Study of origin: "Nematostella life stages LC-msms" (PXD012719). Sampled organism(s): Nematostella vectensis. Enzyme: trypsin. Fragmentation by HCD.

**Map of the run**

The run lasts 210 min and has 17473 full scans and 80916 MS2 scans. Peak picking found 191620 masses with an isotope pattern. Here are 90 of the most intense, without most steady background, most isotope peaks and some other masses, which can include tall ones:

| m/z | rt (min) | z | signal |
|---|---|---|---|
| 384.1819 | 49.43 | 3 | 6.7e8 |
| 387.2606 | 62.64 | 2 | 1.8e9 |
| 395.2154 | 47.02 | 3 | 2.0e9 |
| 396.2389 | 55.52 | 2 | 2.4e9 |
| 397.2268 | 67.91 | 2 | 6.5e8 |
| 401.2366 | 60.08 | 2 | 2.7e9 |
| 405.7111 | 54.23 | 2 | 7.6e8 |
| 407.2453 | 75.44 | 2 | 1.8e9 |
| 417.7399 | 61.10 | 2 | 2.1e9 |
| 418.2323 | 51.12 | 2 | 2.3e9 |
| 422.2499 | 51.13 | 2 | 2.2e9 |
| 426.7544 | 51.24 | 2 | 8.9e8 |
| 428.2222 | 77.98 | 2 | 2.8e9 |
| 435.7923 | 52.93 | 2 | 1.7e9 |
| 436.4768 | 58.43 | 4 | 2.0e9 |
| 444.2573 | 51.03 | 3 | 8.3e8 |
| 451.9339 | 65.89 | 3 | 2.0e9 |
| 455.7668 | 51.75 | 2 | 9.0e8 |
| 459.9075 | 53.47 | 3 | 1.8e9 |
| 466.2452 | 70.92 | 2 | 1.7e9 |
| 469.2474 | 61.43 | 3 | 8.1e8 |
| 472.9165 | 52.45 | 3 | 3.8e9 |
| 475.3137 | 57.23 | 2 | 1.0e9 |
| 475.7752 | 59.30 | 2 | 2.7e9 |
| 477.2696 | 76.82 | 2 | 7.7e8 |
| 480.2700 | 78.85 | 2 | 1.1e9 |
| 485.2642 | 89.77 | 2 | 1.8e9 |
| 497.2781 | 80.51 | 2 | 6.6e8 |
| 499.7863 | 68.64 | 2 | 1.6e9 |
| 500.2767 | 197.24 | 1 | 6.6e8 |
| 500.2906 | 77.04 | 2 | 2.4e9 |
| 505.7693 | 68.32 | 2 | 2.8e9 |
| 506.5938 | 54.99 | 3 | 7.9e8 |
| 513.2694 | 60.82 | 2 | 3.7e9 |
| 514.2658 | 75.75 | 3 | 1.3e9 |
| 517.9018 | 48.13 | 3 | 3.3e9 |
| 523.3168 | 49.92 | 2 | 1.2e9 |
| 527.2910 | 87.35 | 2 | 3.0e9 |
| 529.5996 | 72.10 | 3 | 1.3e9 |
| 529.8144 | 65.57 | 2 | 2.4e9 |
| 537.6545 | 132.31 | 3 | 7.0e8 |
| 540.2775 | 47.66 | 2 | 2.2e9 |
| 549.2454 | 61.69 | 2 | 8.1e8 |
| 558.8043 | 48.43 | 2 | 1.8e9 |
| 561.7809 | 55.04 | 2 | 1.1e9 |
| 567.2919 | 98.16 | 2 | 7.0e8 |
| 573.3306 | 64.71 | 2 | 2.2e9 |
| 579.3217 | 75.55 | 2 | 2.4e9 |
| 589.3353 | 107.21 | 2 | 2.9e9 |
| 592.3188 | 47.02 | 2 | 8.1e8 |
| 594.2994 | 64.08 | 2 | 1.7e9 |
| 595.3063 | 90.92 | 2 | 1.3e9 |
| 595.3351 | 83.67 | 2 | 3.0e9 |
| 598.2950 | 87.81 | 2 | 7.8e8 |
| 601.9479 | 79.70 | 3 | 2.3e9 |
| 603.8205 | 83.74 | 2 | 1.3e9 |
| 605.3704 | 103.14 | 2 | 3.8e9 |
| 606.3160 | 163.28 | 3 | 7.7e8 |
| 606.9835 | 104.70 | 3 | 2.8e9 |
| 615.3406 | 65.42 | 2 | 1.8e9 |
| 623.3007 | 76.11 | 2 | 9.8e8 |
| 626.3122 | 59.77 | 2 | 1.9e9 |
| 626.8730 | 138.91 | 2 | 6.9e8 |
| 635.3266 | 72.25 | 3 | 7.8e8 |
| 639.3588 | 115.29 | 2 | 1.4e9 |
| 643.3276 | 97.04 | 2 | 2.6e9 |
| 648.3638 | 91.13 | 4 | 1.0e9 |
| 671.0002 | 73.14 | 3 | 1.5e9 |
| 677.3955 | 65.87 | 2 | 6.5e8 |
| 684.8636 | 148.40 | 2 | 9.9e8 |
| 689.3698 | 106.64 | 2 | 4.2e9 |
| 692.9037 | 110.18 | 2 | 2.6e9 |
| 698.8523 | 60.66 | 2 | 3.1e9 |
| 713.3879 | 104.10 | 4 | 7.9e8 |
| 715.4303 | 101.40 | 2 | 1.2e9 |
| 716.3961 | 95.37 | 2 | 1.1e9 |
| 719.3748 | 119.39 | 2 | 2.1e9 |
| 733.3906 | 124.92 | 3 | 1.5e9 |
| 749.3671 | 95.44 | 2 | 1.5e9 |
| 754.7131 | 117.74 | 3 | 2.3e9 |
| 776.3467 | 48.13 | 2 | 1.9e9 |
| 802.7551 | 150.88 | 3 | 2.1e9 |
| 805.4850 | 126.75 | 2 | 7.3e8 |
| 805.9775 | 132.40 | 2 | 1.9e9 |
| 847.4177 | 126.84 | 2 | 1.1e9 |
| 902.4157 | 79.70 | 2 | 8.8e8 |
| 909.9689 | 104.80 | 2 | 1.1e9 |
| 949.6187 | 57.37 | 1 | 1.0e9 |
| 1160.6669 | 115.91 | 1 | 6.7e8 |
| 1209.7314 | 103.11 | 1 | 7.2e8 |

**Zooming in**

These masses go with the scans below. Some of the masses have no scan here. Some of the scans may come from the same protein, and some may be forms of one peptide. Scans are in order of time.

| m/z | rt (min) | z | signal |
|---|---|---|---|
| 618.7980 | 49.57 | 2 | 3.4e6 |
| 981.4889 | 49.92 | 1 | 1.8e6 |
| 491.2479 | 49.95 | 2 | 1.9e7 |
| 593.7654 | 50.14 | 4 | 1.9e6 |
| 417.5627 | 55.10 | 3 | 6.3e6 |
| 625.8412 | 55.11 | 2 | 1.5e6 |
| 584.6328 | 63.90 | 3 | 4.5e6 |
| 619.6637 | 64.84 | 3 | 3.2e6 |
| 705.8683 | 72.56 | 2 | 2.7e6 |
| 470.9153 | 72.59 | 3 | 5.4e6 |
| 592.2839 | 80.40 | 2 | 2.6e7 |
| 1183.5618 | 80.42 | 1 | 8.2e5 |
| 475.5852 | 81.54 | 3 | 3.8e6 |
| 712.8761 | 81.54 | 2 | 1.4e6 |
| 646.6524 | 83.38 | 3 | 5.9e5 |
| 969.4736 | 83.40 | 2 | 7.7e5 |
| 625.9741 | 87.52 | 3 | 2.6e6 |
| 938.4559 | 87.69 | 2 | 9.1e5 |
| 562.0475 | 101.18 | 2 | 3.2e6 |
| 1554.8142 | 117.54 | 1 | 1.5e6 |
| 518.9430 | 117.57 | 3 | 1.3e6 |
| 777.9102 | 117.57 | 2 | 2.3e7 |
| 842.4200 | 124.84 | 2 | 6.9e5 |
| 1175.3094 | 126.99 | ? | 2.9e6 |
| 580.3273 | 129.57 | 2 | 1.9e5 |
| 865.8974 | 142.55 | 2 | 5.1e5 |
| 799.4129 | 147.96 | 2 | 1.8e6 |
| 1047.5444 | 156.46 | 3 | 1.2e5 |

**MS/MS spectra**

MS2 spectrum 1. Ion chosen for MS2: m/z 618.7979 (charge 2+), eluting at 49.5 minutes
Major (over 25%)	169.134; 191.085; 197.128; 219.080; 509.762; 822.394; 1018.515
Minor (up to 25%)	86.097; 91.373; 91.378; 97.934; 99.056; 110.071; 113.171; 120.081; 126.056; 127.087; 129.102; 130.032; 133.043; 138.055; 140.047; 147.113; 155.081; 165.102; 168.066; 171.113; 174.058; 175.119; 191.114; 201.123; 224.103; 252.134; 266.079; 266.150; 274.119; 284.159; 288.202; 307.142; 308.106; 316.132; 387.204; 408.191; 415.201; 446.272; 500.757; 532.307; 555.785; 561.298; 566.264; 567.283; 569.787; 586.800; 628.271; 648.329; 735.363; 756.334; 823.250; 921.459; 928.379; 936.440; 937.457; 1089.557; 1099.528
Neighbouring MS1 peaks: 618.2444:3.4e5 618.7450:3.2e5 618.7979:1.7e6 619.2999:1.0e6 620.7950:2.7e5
What it could be: {"M[Oxidation]APVSSSDSALR": "99%"}
Assignments: imm L/I (86.097), b2-CH4SO (155.081), internal PV-CO (169.134), y1 (175.119), a2 (191.085), internal PV (197.128), b2 (219.080), b3-CH4SO (252.134), internal PVS-H2O (266.150), internal PVS (284.159), y2 (288.202), b3 (316.132), a4 (387.204), b4 (415.201), y4 (446.272), y10-H2O(2+) (500.757), y10(2+) (509.762), y5 (561.298), p-CH4SO(2+) (586.800), y6 (648.329), y7 (735.363), y8 (822.394), y9 (921.459), y10 (1018.515), y11 (1089.557)

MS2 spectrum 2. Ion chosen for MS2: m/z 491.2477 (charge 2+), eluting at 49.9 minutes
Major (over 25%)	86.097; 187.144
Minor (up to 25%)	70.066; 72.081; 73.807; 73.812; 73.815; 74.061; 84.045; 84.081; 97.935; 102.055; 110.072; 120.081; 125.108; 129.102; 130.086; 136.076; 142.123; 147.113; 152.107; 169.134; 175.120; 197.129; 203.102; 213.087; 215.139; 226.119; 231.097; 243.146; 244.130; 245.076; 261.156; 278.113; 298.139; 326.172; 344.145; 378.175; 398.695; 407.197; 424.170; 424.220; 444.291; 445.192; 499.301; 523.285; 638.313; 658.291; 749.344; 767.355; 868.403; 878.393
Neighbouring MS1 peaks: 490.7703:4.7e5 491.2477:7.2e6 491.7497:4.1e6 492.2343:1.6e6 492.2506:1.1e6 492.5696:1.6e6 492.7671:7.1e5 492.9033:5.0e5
What it could be: {"LTEDVYNK": "99%"}
Assignments: imm V (72.081), imm T (74.061), imm E-H2O (84.045), imm K-NH3 (84.081), imm L/I (86.097), imm E (102.055), y1-H2O (129.102), y1-NH3 (130.086), imm Y (136.076), y1 (147.113), a2 (187.144), b2-H2O (197.129), internal TE-CO (203.102), internal TE-H2O (213.087), b2 (215.139), internal TE (231.097), y2-H2O (243.146), y2-NH3 (244.130), internal ED (245.076), y2 (261.156), internal YN (278.113), b3-H2O (326.172), internal EDV (344.145), y3 (424.220), internal TEDV (445.192), y4 (523.285), y5 (638.313), y6-H2O (749.344), y6 (767.355), y7 (868.403)

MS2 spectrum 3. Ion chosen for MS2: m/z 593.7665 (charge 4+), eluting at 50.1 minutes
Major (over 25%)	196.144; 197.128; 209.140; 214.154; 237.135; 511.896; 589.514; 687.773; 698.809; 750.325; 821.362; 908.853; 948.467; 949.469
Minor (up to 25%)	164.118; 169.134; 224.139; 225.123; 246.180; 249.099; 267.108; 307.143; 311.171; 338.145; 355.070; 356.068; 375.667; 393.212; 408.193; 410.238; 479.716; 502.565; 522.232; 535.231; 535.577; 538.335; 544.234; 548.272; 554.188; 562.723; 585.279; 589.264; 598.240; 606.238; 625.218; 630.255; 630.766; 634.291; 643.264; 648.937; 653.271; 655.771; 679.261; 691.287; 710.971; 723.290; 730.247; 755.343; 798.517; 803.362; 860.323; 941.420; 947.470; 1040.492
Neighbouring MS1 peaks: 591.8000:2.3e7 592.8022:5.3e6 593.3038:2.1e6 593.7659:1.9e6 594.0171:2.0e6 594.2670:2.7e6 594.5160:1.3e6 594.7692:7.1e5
What it could be: {"QISVKPNC[Carbamidomethyl]AN[Deamidated]GDEHAPMNTC[Carbamidomethyl]K": "99%"}
Assignments: a2 (214.154), b2-H2O (224.139), b2-NH3 (225.123), internal EH-H2O (249.099), internal EH (267.108), y2 (307.143), b3-H2O (311.171), internal EHA (338.145), y6(2+) (375.667), y3 (408.193), b4-H2O (410.238), y8(2+) (479.716), y4 (522.232), y9-H2O(2+) (535.231), b5-H2O (538.335), y9(2+) (544.234), p-H2O(4+) (589.264), p-NH3(4+) (589.514), y16(3+) (606.238), y11(2+) (630.255), b12-H2O(2+) (634.291), y17(3+) (648.937), y5 (653.271), y12-NH3(2+) (679.261), y12(2+) (687.773), b13-H2O(2+) (698.809), y19(3+) (710.971), y13(2+) (723.290), y6 (750.325), y7 (821.362), y15(2+) (860.323), y16(2+) (908.853)

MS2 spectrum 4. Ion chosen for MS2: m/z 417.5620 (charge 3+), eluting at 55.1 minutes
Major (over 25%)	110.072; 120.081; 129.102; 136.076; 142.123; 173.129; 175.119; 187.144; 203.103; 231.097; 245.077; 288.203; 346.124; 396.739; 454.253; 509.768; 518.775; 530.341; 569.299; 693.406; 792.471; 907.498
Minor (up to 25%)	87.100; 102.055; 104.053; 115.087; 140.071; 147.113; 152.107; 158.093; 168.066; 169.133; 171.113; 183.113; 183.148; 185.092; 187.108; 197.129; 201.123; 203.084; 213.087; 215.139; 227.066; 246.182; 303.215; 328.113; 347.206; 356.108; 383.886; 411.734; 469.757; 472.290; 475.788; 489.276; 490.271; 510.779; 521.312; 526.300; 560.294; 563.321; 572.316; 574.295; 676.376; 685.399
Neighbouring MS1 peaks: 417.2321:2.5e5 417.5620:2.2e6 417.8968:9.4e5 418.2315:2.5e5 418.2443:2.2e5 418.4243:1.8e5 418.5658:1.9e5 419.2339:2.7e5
Relative to scan 2, this peptide measures about 269.18 Da heavier. The peaks in common include that scan's b2. Shifted by that mass: that scan's y2 to 530.341 (y4 here), y3 to 693.406 (y5 here), y4 to 792.471 (y6 here), y5 to 907.498 (y7 here).
What it could be: {"LTEDVYNKLR": "99%"}
Assignments: imm E (102.055), imm Y (136.076), y1-NH3 (158.093), y1 (175.119), a2 (187.144), b2-H2O (197.129), internal TE-CO (203.103), internal TE-H2O (213.087), b2 (215.139), internal ED-H2O (227.066), internal TE (231.097), internal ED (245.077), y2 (288.203), internal TED-H2O (328.113), internal TED (346.124), y5(2+) (347.206), y6(2+) (396.739), y7(2+) (454.253), y8-H2O(2+) (509.768), y8(2+) (518.775), y4 (530.341), y9-H2O(2+) (560.294), y9(2+) (569.299), y5-NH3 (676.376), y5 (693.406), y6 (792.471), y7 (907.498)

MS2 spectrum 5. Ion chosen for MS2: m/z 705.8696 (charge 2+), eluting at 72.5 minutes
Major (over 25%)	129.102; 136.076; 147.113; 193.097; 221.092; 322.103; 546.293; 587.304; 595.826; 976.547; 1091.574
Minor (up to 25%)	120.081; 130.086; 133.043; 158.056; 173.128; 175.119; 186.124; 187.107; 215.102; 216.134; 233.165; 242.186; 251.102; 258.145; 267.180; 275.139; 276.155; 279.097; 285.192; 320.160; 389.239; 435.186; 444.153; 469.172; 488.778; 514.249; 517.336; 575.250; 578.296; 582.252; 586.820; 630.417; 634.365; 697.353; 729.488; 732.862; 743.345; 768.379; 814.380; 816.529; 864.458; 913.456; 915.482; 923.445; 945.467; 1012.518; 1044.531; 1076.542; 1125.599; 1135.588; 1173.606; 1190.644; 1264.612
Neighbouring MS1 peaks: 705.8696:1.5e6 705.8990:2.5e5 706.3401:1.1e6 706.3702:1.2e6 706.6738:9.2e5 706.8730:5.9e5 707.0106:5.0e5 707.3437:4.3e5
What it could be: {"GYVDC[Carbamidomethyl]SVLKLEK": "99%"}
Assignments: y1-H2O (129.102), y1-NH3 (130.086), imm C(cam) (133.043), imm Y (136.076), y1 (147.113), internal SV (187.107), a2 (193.097), internal VD (215.102), b2 (221.092), internal LK (242.186), y2-H2O (258.145), y2 (276.155), b3 (320.160), y3 (389.239), b4 (435.186), y8(2+) (488.778), y4 (517.336), y9(2+) (546.293), y10-H2O(2+) (586.820), y10(2+) (595.826), y5 (630.417), p-NH3(2+) (697.353), y6 (729.488), y7 (816.529), y8 (976.547), y9 (1091.574), b10 (1135.588), y10-NH3 (1173.606), y10 (1190.644), b11 (1264.612)

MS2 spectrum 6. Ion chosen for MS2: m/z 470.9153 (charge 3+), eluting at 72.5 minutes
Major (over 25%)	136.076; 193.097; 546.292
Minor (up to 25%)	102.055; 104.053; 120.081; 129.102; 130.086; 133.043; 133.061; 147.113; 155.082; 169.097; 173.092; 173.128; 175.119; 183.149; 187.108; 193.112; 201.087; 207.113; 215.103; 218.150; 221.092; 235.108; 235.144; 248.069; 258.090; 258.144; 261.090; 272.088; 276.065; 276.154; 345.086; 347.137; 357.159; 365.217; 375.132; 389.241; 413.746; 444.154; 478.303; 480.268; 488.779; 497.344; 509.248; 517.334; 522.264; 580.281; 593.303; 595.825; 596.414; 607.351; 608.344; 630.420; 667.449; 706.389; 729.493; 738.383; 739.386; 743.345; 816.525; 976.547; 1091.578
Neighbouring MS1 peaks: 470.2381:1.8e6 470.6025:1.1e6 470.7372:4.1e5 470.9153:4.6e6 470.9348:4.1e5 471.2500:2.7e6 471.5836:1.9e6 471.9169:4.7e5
Same neutral mass as scan 5, in a different charge state and at about the same time. Recurring here: scan 5's y5, y6, y7, y8, y8(2+), y9, y9(2+) and y10(2+).
What it could be: {"GYVDC[Carbamidomethyl]SVLKLEK": "99%"}
Assignments: imm E (102.055), y1-H2O (129.102), y1-NH3 (130.086), imm C(cam) (133.043), imm Y (136.076), y1 (147.113), internal SV-H2O (169.097), internal SV (187.108), a2 (193.097), internal VD (215.103), b2 (221.092), internal C[Carbamidomethyl]S (248.069), y2-H2O (258.144), internal DC[Carbamidomethyl] (276.065), y2 (276.154), internal C[Carbamidomethyl]SV (347.137), internal VDC[Carbamidomethyl] (375.132), y3 (389.241), y8-NH3(2+) (480.268), y8(2+) (488.779), y4 (517.334), y9(2+) (546.292), y10(2+) (595.825), y5 (630.420), y6 (729.493), y7 (816.525), y8 (976.547), y9 (1091.578)
Another precursor seems to contribute: GKVIVVAYANYGR (3+, m/z 470.60): y1 (175.119), b5 (497.344), y4 (509.248), y5 (580.281), b6 (596.414), b7 (667.449), y6 (743.345)

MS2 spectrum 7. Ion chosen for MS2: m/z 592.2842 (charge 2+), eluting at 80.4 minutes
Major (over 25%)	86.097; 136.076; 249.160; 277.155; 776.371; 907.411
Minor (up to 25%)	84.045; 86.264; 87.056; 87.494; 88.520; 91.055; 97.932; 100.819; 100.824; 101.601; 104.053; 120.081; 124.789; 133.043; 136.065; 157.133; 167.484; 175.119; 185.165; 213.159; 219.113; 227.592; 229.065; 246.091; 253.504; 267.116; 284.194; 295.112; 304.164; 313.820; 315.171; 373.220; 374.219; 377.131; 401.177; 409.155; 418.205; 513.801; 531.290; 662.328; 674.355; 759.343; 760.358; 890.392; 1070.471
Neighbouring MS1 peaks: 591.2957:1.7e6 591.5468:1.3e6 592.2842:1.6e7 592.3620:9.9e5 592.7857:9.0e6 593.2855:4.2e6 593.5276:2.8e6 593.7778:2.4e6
What it could be: {"LYMNMLNER": "99%"}
Assignments: imm E-H2O (84.045), imm L/I (86.097), imm N (87.056), imm M (104.053), imm Y (136.076), y1 (175.119), internal MN (246.091), a2 (249.160), internal YM-CO (267.116), b2 (277.155), internal YM (295.112), y2 (304.164), internal MNM (377.131), y3-NH3 (401.177), internal YMN (409.155), y3 (418.205), y4 (531.290), y5 (662.328), y6-NH3 (759.343), y6 (776.371), y7-NH3 (890.392), y7 (907.411), y8 (1070.471)

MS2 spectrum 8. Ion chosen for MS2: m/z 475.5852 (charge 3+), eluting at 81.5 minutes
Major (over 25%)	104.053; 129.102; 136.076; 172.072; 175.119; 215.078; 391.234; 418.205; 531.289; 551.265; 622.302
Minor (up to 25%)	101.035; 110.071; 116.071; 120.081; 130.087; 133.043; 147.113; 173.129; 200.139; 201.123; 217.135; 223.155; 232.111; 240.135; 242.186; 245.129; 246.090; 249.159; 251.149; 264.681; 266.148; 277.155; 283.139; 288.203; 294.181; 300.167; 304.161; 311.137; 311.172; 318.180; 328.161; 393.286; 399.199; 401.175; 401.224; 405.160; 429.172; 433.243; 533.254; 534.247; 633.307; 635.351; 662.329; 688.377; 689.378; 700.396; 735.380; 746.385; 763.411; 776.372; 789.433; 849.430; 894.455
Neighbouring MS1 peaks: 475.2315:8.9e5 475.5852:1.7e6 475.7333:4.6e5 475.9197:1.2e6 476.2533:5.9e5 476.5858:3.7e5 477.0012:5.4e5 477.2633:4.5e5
Compared with scan 7, the neutral mass is about 241.18 Da heavier. The peaks in common include that scan's y1, y2, y3, y4, y5 and y6.
What it could be: {"LKLYMNMLNER": "99%"}
Assignments: imm M (104.053), imm Y (136.076), y1 (175.119), b2 (242.186), y4(2+) (266.148), y2 (304.161), y3-NH3 (401.175), y3 (418.205), y4 (531.289), y5 (662.329), b6-NH3 (746.385), b6 (763.411), y6 (776.372), b7 (894.455)

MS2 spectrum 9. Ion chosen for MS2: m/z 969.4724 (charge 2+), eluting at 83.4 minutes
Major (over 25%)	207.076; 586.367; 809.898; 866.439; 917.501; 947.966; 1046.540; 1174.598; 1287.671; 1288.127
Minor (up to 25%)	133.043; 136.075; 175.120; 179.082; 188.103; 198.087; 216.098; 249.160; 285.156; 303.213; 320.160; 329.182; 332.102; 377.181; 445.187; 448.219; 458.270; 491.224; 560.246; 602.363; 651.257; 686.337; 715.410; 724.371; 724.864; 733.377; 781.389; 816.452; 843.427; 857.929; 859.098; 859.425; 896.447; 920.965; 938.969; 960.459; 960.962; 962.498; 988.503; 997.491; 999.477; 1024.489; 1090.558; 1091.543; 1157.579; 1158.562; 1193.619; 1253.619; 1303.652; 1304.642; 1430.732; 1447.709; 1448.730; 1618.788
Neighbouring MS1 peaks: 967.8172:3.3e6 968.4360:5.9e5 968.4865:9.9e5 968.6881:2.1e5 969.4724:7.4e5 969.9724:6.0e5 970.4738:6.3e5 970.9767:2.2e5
What it could be: {"[Carbamyl]-YLGNC[Carbamidomethyl]LQETTEPSVRK": "90%"}
Assignments: imm C(cam) (133.043), imm Y (136.075), a1 (179.082), b1 (207.076), internal LGN (285.156), y2 (303.213), b2 (320.160), internal GNC[Carbamidomethyl] (332.102), b3 (377.181), internal LGNC[Carbamidomethyl] (445.187), b4 (491.224), y5 (586.367), b5 (651.257), y6 (715.410), y12(2+) (724.371), y13(2+) (781.389), y14(2+) (809.898), y7 (816.452), y15-NH3(2+) (857.929), y15(2+) (866.439), y8 (917.501), p-H2O(2+) (960.459), p-NH3(2+) (960.962), y9 (1046.540), y10-NH3 (1157.579), y10 (1174.598), y11 (1287.671), y12 (1447.709), y14 (1618.788)

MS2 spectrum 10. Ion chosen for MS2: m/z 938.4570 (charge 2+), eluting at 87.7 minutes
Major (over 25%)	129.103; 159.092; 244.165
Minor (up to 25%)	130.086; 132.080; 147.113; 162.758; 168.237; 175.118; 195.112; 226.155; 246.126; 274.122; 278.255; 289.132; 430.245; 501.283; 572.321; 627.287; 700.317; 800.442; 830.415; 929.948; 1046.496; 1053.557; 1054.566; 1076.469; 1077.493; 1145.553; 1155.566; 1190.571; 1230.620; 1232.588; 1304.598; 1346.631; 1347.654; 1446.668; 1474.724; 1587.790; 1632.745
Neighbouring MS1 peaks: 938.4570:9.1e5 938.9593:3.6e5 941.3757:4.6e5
What it could be: {"KC[Carbamidomethyl]LQNSVMDIDAAWPK": "99%"}
Assignments: y1-H2O (129.103), y1-NH3 (130.086), y1 (147.113), imm W (159.092), y2-H2O (226.155), y2 (244.165), internal C[Carbamidomethyl]L-CO (246.126), internal C[Carbamidomethyl]L (274.122), b2 (289.132), y3 (430.245), y4 (501.283), y5 (572.321), b5-NH3 (627.287), y7 (800.442), b7 (830.415), p-NH3(2+) (929.948), y9 (1046.496), b9 (1076.469), y10 (1145.553), y11 (1232.588), b11 (1304.598), y12 (1346.631), b13 (1446.668), y13 (1474.724), y14 (1587.790), b14 (1632.745)

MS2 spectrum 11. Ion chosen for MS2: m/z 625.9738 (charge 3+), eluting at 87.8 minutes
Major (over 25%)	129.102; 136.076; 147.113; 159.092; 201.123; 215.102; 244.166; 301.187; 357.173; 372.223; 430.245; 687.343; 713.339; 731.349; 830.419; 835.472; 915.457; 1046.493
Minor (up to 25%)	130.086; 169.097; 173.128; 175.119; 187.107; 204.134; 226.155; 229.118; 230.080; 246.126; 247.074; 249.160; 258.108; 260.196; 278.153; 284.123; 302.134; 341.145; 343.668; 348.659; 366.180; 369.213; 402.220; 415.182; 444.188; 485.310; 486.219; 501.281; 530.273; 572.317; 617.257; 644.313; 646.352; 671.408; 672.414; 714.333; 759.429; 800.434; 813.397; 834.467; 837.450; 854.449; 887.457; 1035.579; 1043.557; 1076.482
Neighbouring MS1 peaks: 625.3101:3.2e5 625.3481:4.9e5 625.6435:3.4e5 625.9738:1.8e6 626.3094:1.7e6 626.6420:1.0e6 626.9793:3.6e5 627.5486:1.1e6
Same neutral mass as scan 10, in a different charge state and at about the same time. Recurring here: that scan's b9, y1, y2, y3, y4, y5, y7 and y9.
What it could be: {"KC[Carbamidomethyl]LQNSVMDIDAAWPK": "99%"}
Assignments: y1-H2O (129.102), y1-NH3 (130.086), y1 (147.113), imm W (159.092), internal SV-H2O (169.097), internal SV (187.107), internal DI-CO (201.123), y2-H2O (226.155), internal DI (229.118), y2 (244.166), internal MD (247.074), internal DAA (258.108), y5-NH3(2+) (278.153), b6-H2O(2+) (357.173), b6(2+) (366.180), b3 (402.220), internal DIDA (415.182), y3 (430.245), internal DAAW (444.188), y4 (501.281), b4 (530.273), y5 (572.317), b5 (644.313), y6 (687.343), b6-H2O (713.339), b6-NH3 (714.333), b6 (731.349), y7 (800.434), b7-NH3 (813.397), b7 (830.419), y8 (915.457), y9 (1046.493), b9 (1076.482)

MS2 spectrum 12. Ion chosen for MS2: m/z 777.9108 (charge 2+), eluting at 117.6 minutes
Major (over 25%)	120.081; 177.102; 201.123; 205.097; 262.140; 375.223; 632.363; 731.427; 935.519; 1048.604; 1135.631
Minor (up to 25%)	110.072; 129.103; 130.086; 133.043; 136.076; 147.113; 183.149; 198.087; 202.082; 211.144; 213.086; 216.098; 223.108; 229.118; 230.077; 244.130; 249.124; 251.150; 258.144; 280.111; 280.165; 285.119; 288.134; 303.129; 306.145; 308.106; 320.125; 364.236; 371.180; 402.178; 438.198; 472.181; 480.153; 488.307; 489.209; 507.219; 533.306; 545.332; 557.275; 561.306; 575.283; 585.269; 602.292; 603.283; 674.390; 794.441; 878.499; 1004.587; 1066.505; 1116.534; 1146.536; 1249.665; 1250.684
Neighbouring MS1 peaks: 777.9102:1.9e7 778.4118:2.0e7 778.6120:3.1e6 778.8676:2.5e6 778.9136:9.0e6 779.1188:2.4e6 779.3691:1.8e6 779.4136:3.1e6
What it could be: {"GFTNSLGFVSGIIDK": "99%"}
Assignments: imm F (120.081), y1-H2O (129.103), y1-NH3 (130.086), y1 (147.113), a2 (177.102), internal TN-H2O (198.087), internal SL (201.123), internal NS (202.082), b2 (205.097), internal TN (216.098), internal ID (229.118), y2-H2O (244.130), internal FT (249.124), internal SLG (258.144), y2 (262.140), internal TNS-H2O (285.119), b3-H2O (288.134), internal TNS (303.129), b3 (306.145), y3 (375.223), b4-H2O (402.178), y4 (488.307), b5-H2O (489.209), b5 (507.219), y5 (545.332), b6-H2O (602.292), b6-NH3 (603.283), y6 (632.363), y7 (731.427), y8 (878.499), y9 (935.519), y10 (1048.604), y11 (1135.631)

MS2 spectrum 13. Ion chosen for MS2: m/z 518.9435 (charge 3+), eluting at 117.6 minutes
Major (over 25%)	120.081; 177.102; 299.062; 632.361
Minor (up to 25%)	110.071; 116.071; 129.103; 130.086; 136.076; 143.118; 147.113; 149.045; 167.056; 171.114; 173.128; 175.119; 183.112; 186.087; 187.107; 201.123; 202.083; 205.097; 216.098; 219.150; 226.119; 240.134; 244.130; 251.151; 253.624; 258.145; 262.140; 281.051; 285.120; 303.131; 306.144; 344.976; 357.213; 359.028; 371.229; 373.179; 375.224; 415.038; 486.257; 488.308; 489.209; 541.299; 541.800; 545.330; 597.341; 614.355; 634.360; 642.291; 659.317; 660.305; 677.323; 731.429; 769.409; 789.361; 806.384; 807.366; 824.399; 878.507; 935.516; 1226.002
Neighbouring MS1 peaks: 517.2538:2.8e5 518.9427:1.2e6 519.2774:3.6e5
Same neutral mass as scan 12, at another charge and at about the same time. Shared peaks include that scan's y1, y2, y3, y4, y5, y6, y7 and y9.
What it could be: {"GFTNSLGFVSGIIDK": "99%"}
Assignments: imm F (120.081), y1-H2O (129.103), y1-NH3 (130.086), internal LG-CO (143.118), y1 (147.113), internal LG (171.114), internal SL-CO (173.128), a2 (177.102), internal SL-H2O (183.112), internal VS (187.107), internal SL (201.123), internal NS (202.083), b2 (205.097), internal TN (216.098), internal SLG-H2O (240.134), y2-H2O (244.130), internal SLG (258.145), y2 (262.140), internal TNS-H2O (285.120), internal TNS (303.131), b3 (306.144), y3-H2O (357.213), internal SGII (371.229), y3 (375.224), y4 (488.308), b5-H2O (489.209), y5 (545.330), y6-H2O (614.355), y6 (632.361), b7-H2O (659.317), b7-NH3 (660.305), b7 (677.323), y7 (731.429), b8-H2O (806.384), b8-NH3 (807.366), b8 (824.399), y9 (935.516)

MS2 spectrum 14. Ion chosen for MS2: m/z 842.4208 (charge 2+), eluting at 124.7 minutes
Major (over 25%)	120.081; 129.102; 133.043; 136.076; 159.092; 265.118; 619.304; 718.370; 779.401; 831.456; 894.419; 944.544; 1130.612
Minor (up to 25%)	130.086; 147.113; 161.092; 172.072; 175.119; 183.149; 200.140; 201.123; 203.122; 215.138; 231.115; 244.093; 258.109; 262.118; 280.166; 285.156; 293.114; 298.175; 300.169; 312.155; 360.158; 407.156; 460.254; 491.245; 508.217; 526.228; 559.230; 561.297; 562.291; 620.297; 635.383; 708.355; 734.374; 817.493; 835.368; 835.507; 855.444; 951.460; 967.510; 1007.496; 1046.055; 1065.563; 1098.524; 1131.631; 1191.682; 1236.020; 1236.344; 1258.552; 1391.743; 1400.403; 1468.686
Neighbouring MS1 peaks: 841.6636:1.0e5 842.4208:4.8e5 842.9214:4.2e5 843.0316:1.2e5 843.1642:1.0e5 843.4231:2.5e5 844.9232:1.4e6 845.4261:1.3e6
What it could be: {"YEGGFWLIVGANTEK": "99%"}
Assignments: imm F (120.081), y1-H2O (129.102), y1-NH3 (130.086), imm Y (136.076), y1 (147.113), imm W (159.092), internal EGG (244.093), internal GGF (262.118), a2 (265.118), b2 (293.114), internal WL (300.169), b4 (407.156), y4 (491.245), y5 (562.291), y6 (619.304), y7 (718.370), y8 (831.456), b7-H2O (835.368), y9 (944.544), y10 (1130.612), y13 (1391.743)

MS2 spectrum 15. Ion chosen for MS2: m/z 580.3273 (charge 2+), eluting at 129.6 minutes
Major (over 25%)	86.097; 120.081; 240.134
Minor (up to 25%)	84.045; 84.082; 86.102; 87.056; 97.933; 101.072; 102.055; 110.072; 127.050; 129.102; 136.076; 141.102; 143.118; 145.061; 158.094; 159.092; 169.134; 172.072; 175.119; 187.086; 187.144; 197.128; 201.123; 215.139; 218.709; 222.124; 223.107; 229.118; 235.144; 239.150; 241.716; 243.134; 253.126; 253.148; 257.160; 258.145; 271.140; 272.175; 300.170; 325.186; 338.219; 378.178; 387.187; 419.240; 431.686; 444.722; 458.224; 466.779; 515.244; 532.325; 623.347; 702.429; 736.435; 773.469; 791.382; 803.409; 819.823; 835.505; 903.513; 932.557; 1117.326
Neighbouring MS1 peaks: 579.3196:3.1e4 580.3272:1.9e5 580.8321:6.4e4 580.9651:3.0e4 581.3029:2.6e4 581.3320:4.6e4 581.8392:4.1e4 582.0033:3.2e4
What it could be: {"[Carbamyl]-TLEAGLIPFR": "90%"}
Assignments: imm E-H2O (84.045), imm L/I (86.097), imm E (102.055), imm F (120.081), b1 (145.061), y1-NH3 (158.094), y1 (175.119), internal LE-CO (215.139), b2-H2O (240.134), internal LE (243.134), b2 (258.145), b3 (387.187), y3 (419.240), b4 (458.224), b5 (515.244), y4 (532.325), y6 (702.429), y7 (773.469)

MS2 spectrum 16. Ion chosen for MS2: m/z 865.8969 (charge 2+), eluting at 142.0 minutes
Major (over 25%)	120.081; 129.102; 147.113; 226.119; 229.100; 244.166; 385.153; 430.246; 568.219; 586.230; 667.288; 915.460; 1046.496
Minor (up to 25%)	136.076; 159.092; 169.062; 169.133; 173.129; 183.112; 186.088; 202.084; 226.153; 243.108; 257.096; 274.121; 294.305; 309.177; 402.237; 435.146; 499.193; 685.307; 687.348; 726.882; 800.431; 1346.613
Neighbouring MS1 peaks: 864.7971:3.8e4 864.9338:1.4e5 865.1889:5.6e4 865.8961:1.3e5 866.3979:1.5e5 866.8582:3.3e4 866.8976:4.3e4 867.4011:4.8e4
Against scan 10, the neutral mass is about 145.12 Da lighter. Recurring here: scan 10's y1, y2, y3, y7 and y9.
What it could be: {"C[Pyro-carbamidomethyl]LQNSVMDIDAAWPK": "75%"}
Assignments: y1-H2O (129.102), y1 (147.113), imm W (159.092), internal NS (202.084), y2-H2O (226.153), a2 (229.100), internal QN (243.108), y2 (244.166), b2 (257.096), b3 (385.153), y3 (430.246), b4 (499.193), b5-H2O (568.219), b5 (586.230), b6-H2O (667.288), y6 (687.348), y7 (800.431), y8 (915.460), y9 (1046.496)

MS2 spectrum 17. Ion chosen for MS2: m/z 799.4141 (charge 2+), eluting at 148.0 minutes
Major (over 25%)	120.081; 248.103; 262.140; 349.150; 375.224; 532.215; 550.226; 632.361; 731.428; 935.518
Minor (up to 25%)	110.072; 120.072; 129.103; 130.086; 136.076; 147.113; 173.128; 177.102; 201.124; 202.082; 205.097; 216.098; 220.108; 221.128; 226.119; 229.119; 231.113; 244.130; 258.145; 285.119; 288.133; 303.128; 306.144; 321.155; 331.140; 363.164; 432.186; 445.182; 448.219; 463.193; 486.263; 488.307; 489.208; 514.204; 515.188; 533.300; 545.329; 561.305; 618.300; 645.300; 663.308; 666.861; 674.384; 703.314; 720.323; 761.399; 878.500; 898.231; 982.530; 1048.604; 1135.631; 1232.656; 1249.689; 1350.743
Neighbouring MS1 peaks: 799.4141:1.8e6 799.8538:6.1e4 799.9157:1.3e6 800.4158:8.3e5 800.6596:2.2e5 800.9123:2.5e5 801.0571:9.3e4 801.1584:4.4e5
Compared with scan 13, the neutral mass is about 43.00 Da heavier. Recurring here: that scan's y1, y2, y3, y4, y5, y6, y7 and y9. Shifted by that mass: that scan's b2 to 248.103, b3 to 349.150.
What it could be: {"[Carbamyl]-GFTNSLGFVSGIIDK": "90%"}
Assignments: imm F (120.081), y1-H2O (129.103), y1-NH3 (130.086), y1 (147.113), internal SL-CO (173.128), internal GF-CO (177.102), internal SL (201.124), internal NS (202.082), internal GF (205.097), internal TN (216.098), a2 (220.108), internal ID (229.119), y2-H2O (244.130), b2 (248.103), internal SLG (258.145), y2 (262.140), internal TNS-H2O (285.119), internal TNS (303.128), a3 (321.155), b3-H2O (331.140), b3 (349.150), internal FTN (363.164), y3 (375.224), b4-H2O (445.182), b4 (463.193), y4 (488.307), b5-H2O (532.215), y5 (545.329), b5 (550.226), y6 (632.361), b6-H2O (645.300), b6 (663.308), y13-H2O(2+) (666.861), y7 (731.428), y8 (878.500), y9 (935.518), y10 (1048.604), y11 (1135.631), y12-NH3 (1232.656), y12 (1249.689)

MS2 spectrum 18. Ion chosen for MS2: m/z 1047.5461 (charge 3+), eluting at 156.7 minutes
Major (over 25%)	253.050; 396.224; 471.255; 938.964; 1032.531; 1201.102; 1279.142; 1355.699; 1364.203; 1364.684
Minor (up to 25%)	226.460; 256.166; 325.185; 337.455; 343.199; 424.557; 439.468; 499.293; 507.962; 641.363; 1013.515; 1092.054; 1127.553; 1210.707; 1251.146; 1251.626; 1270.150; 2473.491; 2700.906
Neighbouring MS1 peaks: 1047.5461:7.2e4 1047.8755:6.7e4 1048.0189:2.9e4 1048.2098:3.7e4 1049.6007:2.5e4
What it could be: {"[Carbamyl]-VLSAGLGVFASAFDIDSSLSKPTSDDTLKR": "40%"}
Assignments: b2 (256.166), b3-H2O (325.185), b3 (343.199), b4-H2O (396.224), b5 (471.255), b7 (641.363), y9 (1032.531), y20(2+) (1092.054), y21(2+) (1127.553), y22(2+) (1201.102), y24-H2O(2+) (1270.150), y24(2+) (1279.142), y26-NH3(2+) (1355.699), y26(2+) (1364.203)

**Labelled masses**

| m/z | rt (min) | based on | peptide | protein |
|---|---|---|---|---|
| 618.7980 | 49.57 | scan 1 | M[Oxidation]APVSSSDSALR | Uncharacterized protein (A7SUN8) |
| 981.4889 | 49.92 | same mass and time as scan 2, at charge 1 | LTEDVYNK | Uncharacterized protein (A7SUN8) |
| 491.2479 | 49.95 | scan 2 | LTEDVYNK | Uncharacterized protein (A7SUN8) |
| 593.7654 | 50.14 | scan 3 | QISVKPNC[Carbamidomethyl]AN[Deamidated]GDEHAPMNTC[Carbamidomethyl]K | Uncharacterized protein (A7SUN8) |
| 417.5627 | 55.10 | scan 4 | LTEDVYNKLR | Uncharacterized protein (A7SUN8) |
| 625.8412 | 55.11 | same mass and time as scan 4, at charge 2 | LTEDVYNKLR | Uncharacterized protein (A7SUN8) |
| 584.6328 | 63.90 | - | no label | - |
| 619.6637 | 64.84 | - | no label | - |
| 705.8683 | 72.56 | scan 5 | GYVDC[Carbamidomethyl]SVLKLEK | Uncharacterized protein (A7SUN8) |
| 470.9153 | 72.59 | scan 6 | GYVDC[Carbamidomethyl]SVLKLEK | Uncharacterized protein (A7SUN8) |
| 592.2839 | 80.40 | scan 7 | LYMNMLNER | Uncharacterized protein (A7SUN8) |
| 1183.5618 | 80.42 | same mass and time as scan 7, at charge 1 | LYMNMLNER | Uncharacterized protein (A7SUN8) |
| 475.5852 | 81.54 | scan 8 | LKLYMNMLNER | Uncharacterized protein (A7SUN8) |
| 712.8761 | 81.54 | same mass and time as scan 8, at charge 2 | LKLYMNMLNER | Uncharacterized protein (A7SUN8) |
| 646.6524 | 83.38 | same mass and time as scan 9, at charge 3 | [Carbamyl]-YLGNC[Carbamidomethyl]LQETTEPSVRK | Uncharacterized protein (A7SUN8) |
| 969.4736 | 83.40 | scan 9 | [Carbamyl]-YLGNC[Carbamidomethyl]LQETTEPSVRK | Uncharacterized protein (A7SUN8) |
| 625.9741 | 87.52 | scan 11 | KC[Carbamidomethyl]LQNSVMDIDAAWPK | Uncharacterized protein (A7SUN8) |
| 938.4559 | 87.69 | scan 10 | KC[Carbamidomethyl]LQNSVMDIDAAWPK | Uncharacterized protein (A7SUN8) |
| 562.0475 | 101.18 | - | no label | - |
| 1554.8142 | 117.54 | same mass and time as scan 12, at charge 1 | GFTNSLGFVSGIIDK | Uncharacterized protein (A7SUN8) |
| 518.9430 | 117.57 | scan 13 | GFTNSLGFVSGIIDK | Uncharacterized protein (A7SUN8) |
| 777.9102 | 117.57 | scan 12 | GFTNSLGFVSGIIDK | Uncharacterized protein (A7SUN8) |
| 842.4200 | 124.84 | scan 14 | YEGGFWLIVGANTEK | Uncharacterized protein (A7SUN8) |
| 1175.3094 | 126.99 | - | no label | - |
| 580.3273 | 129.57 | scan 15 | [Carbamyl]-TLEAGLIPFR | Uncharacterized protein (A7SUN8) |
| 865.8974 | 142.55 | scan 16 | C[Pyro-carbamidomethyl]LQNSVMDIDAAWPK (uncertain) | Uncharacterized protein (A7SUN8), if the peptide is right |
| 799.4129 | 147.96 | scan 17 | [Carbamyl]-GFTNSLGFVSGIIDK | Uncharacterized protein (A7SUN8) |
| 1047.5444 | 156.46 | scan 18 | [Carbamyl]-VLSAGLGVFASAFDIDSSLSKPTSDDTLKR (only a guess) | Uncharacterized protein (A7SUN8), if the peptide is right |

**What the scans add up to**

- Scans 1, 2, 3, 4, 5, 6, 7, 8, 9, 10, 11, 12, 13, 14, 15 and 17: 12 peptides of Uncharacterized protein (NEMVEDRAFT_v1g247512, A7SUN8). These scans cover residues 64-78, 139-148, 152-163, 176-206, 228-237, 267-277, 320-355 and 374-385 of its 450 residues. Scans 16 and 18 may belong here too.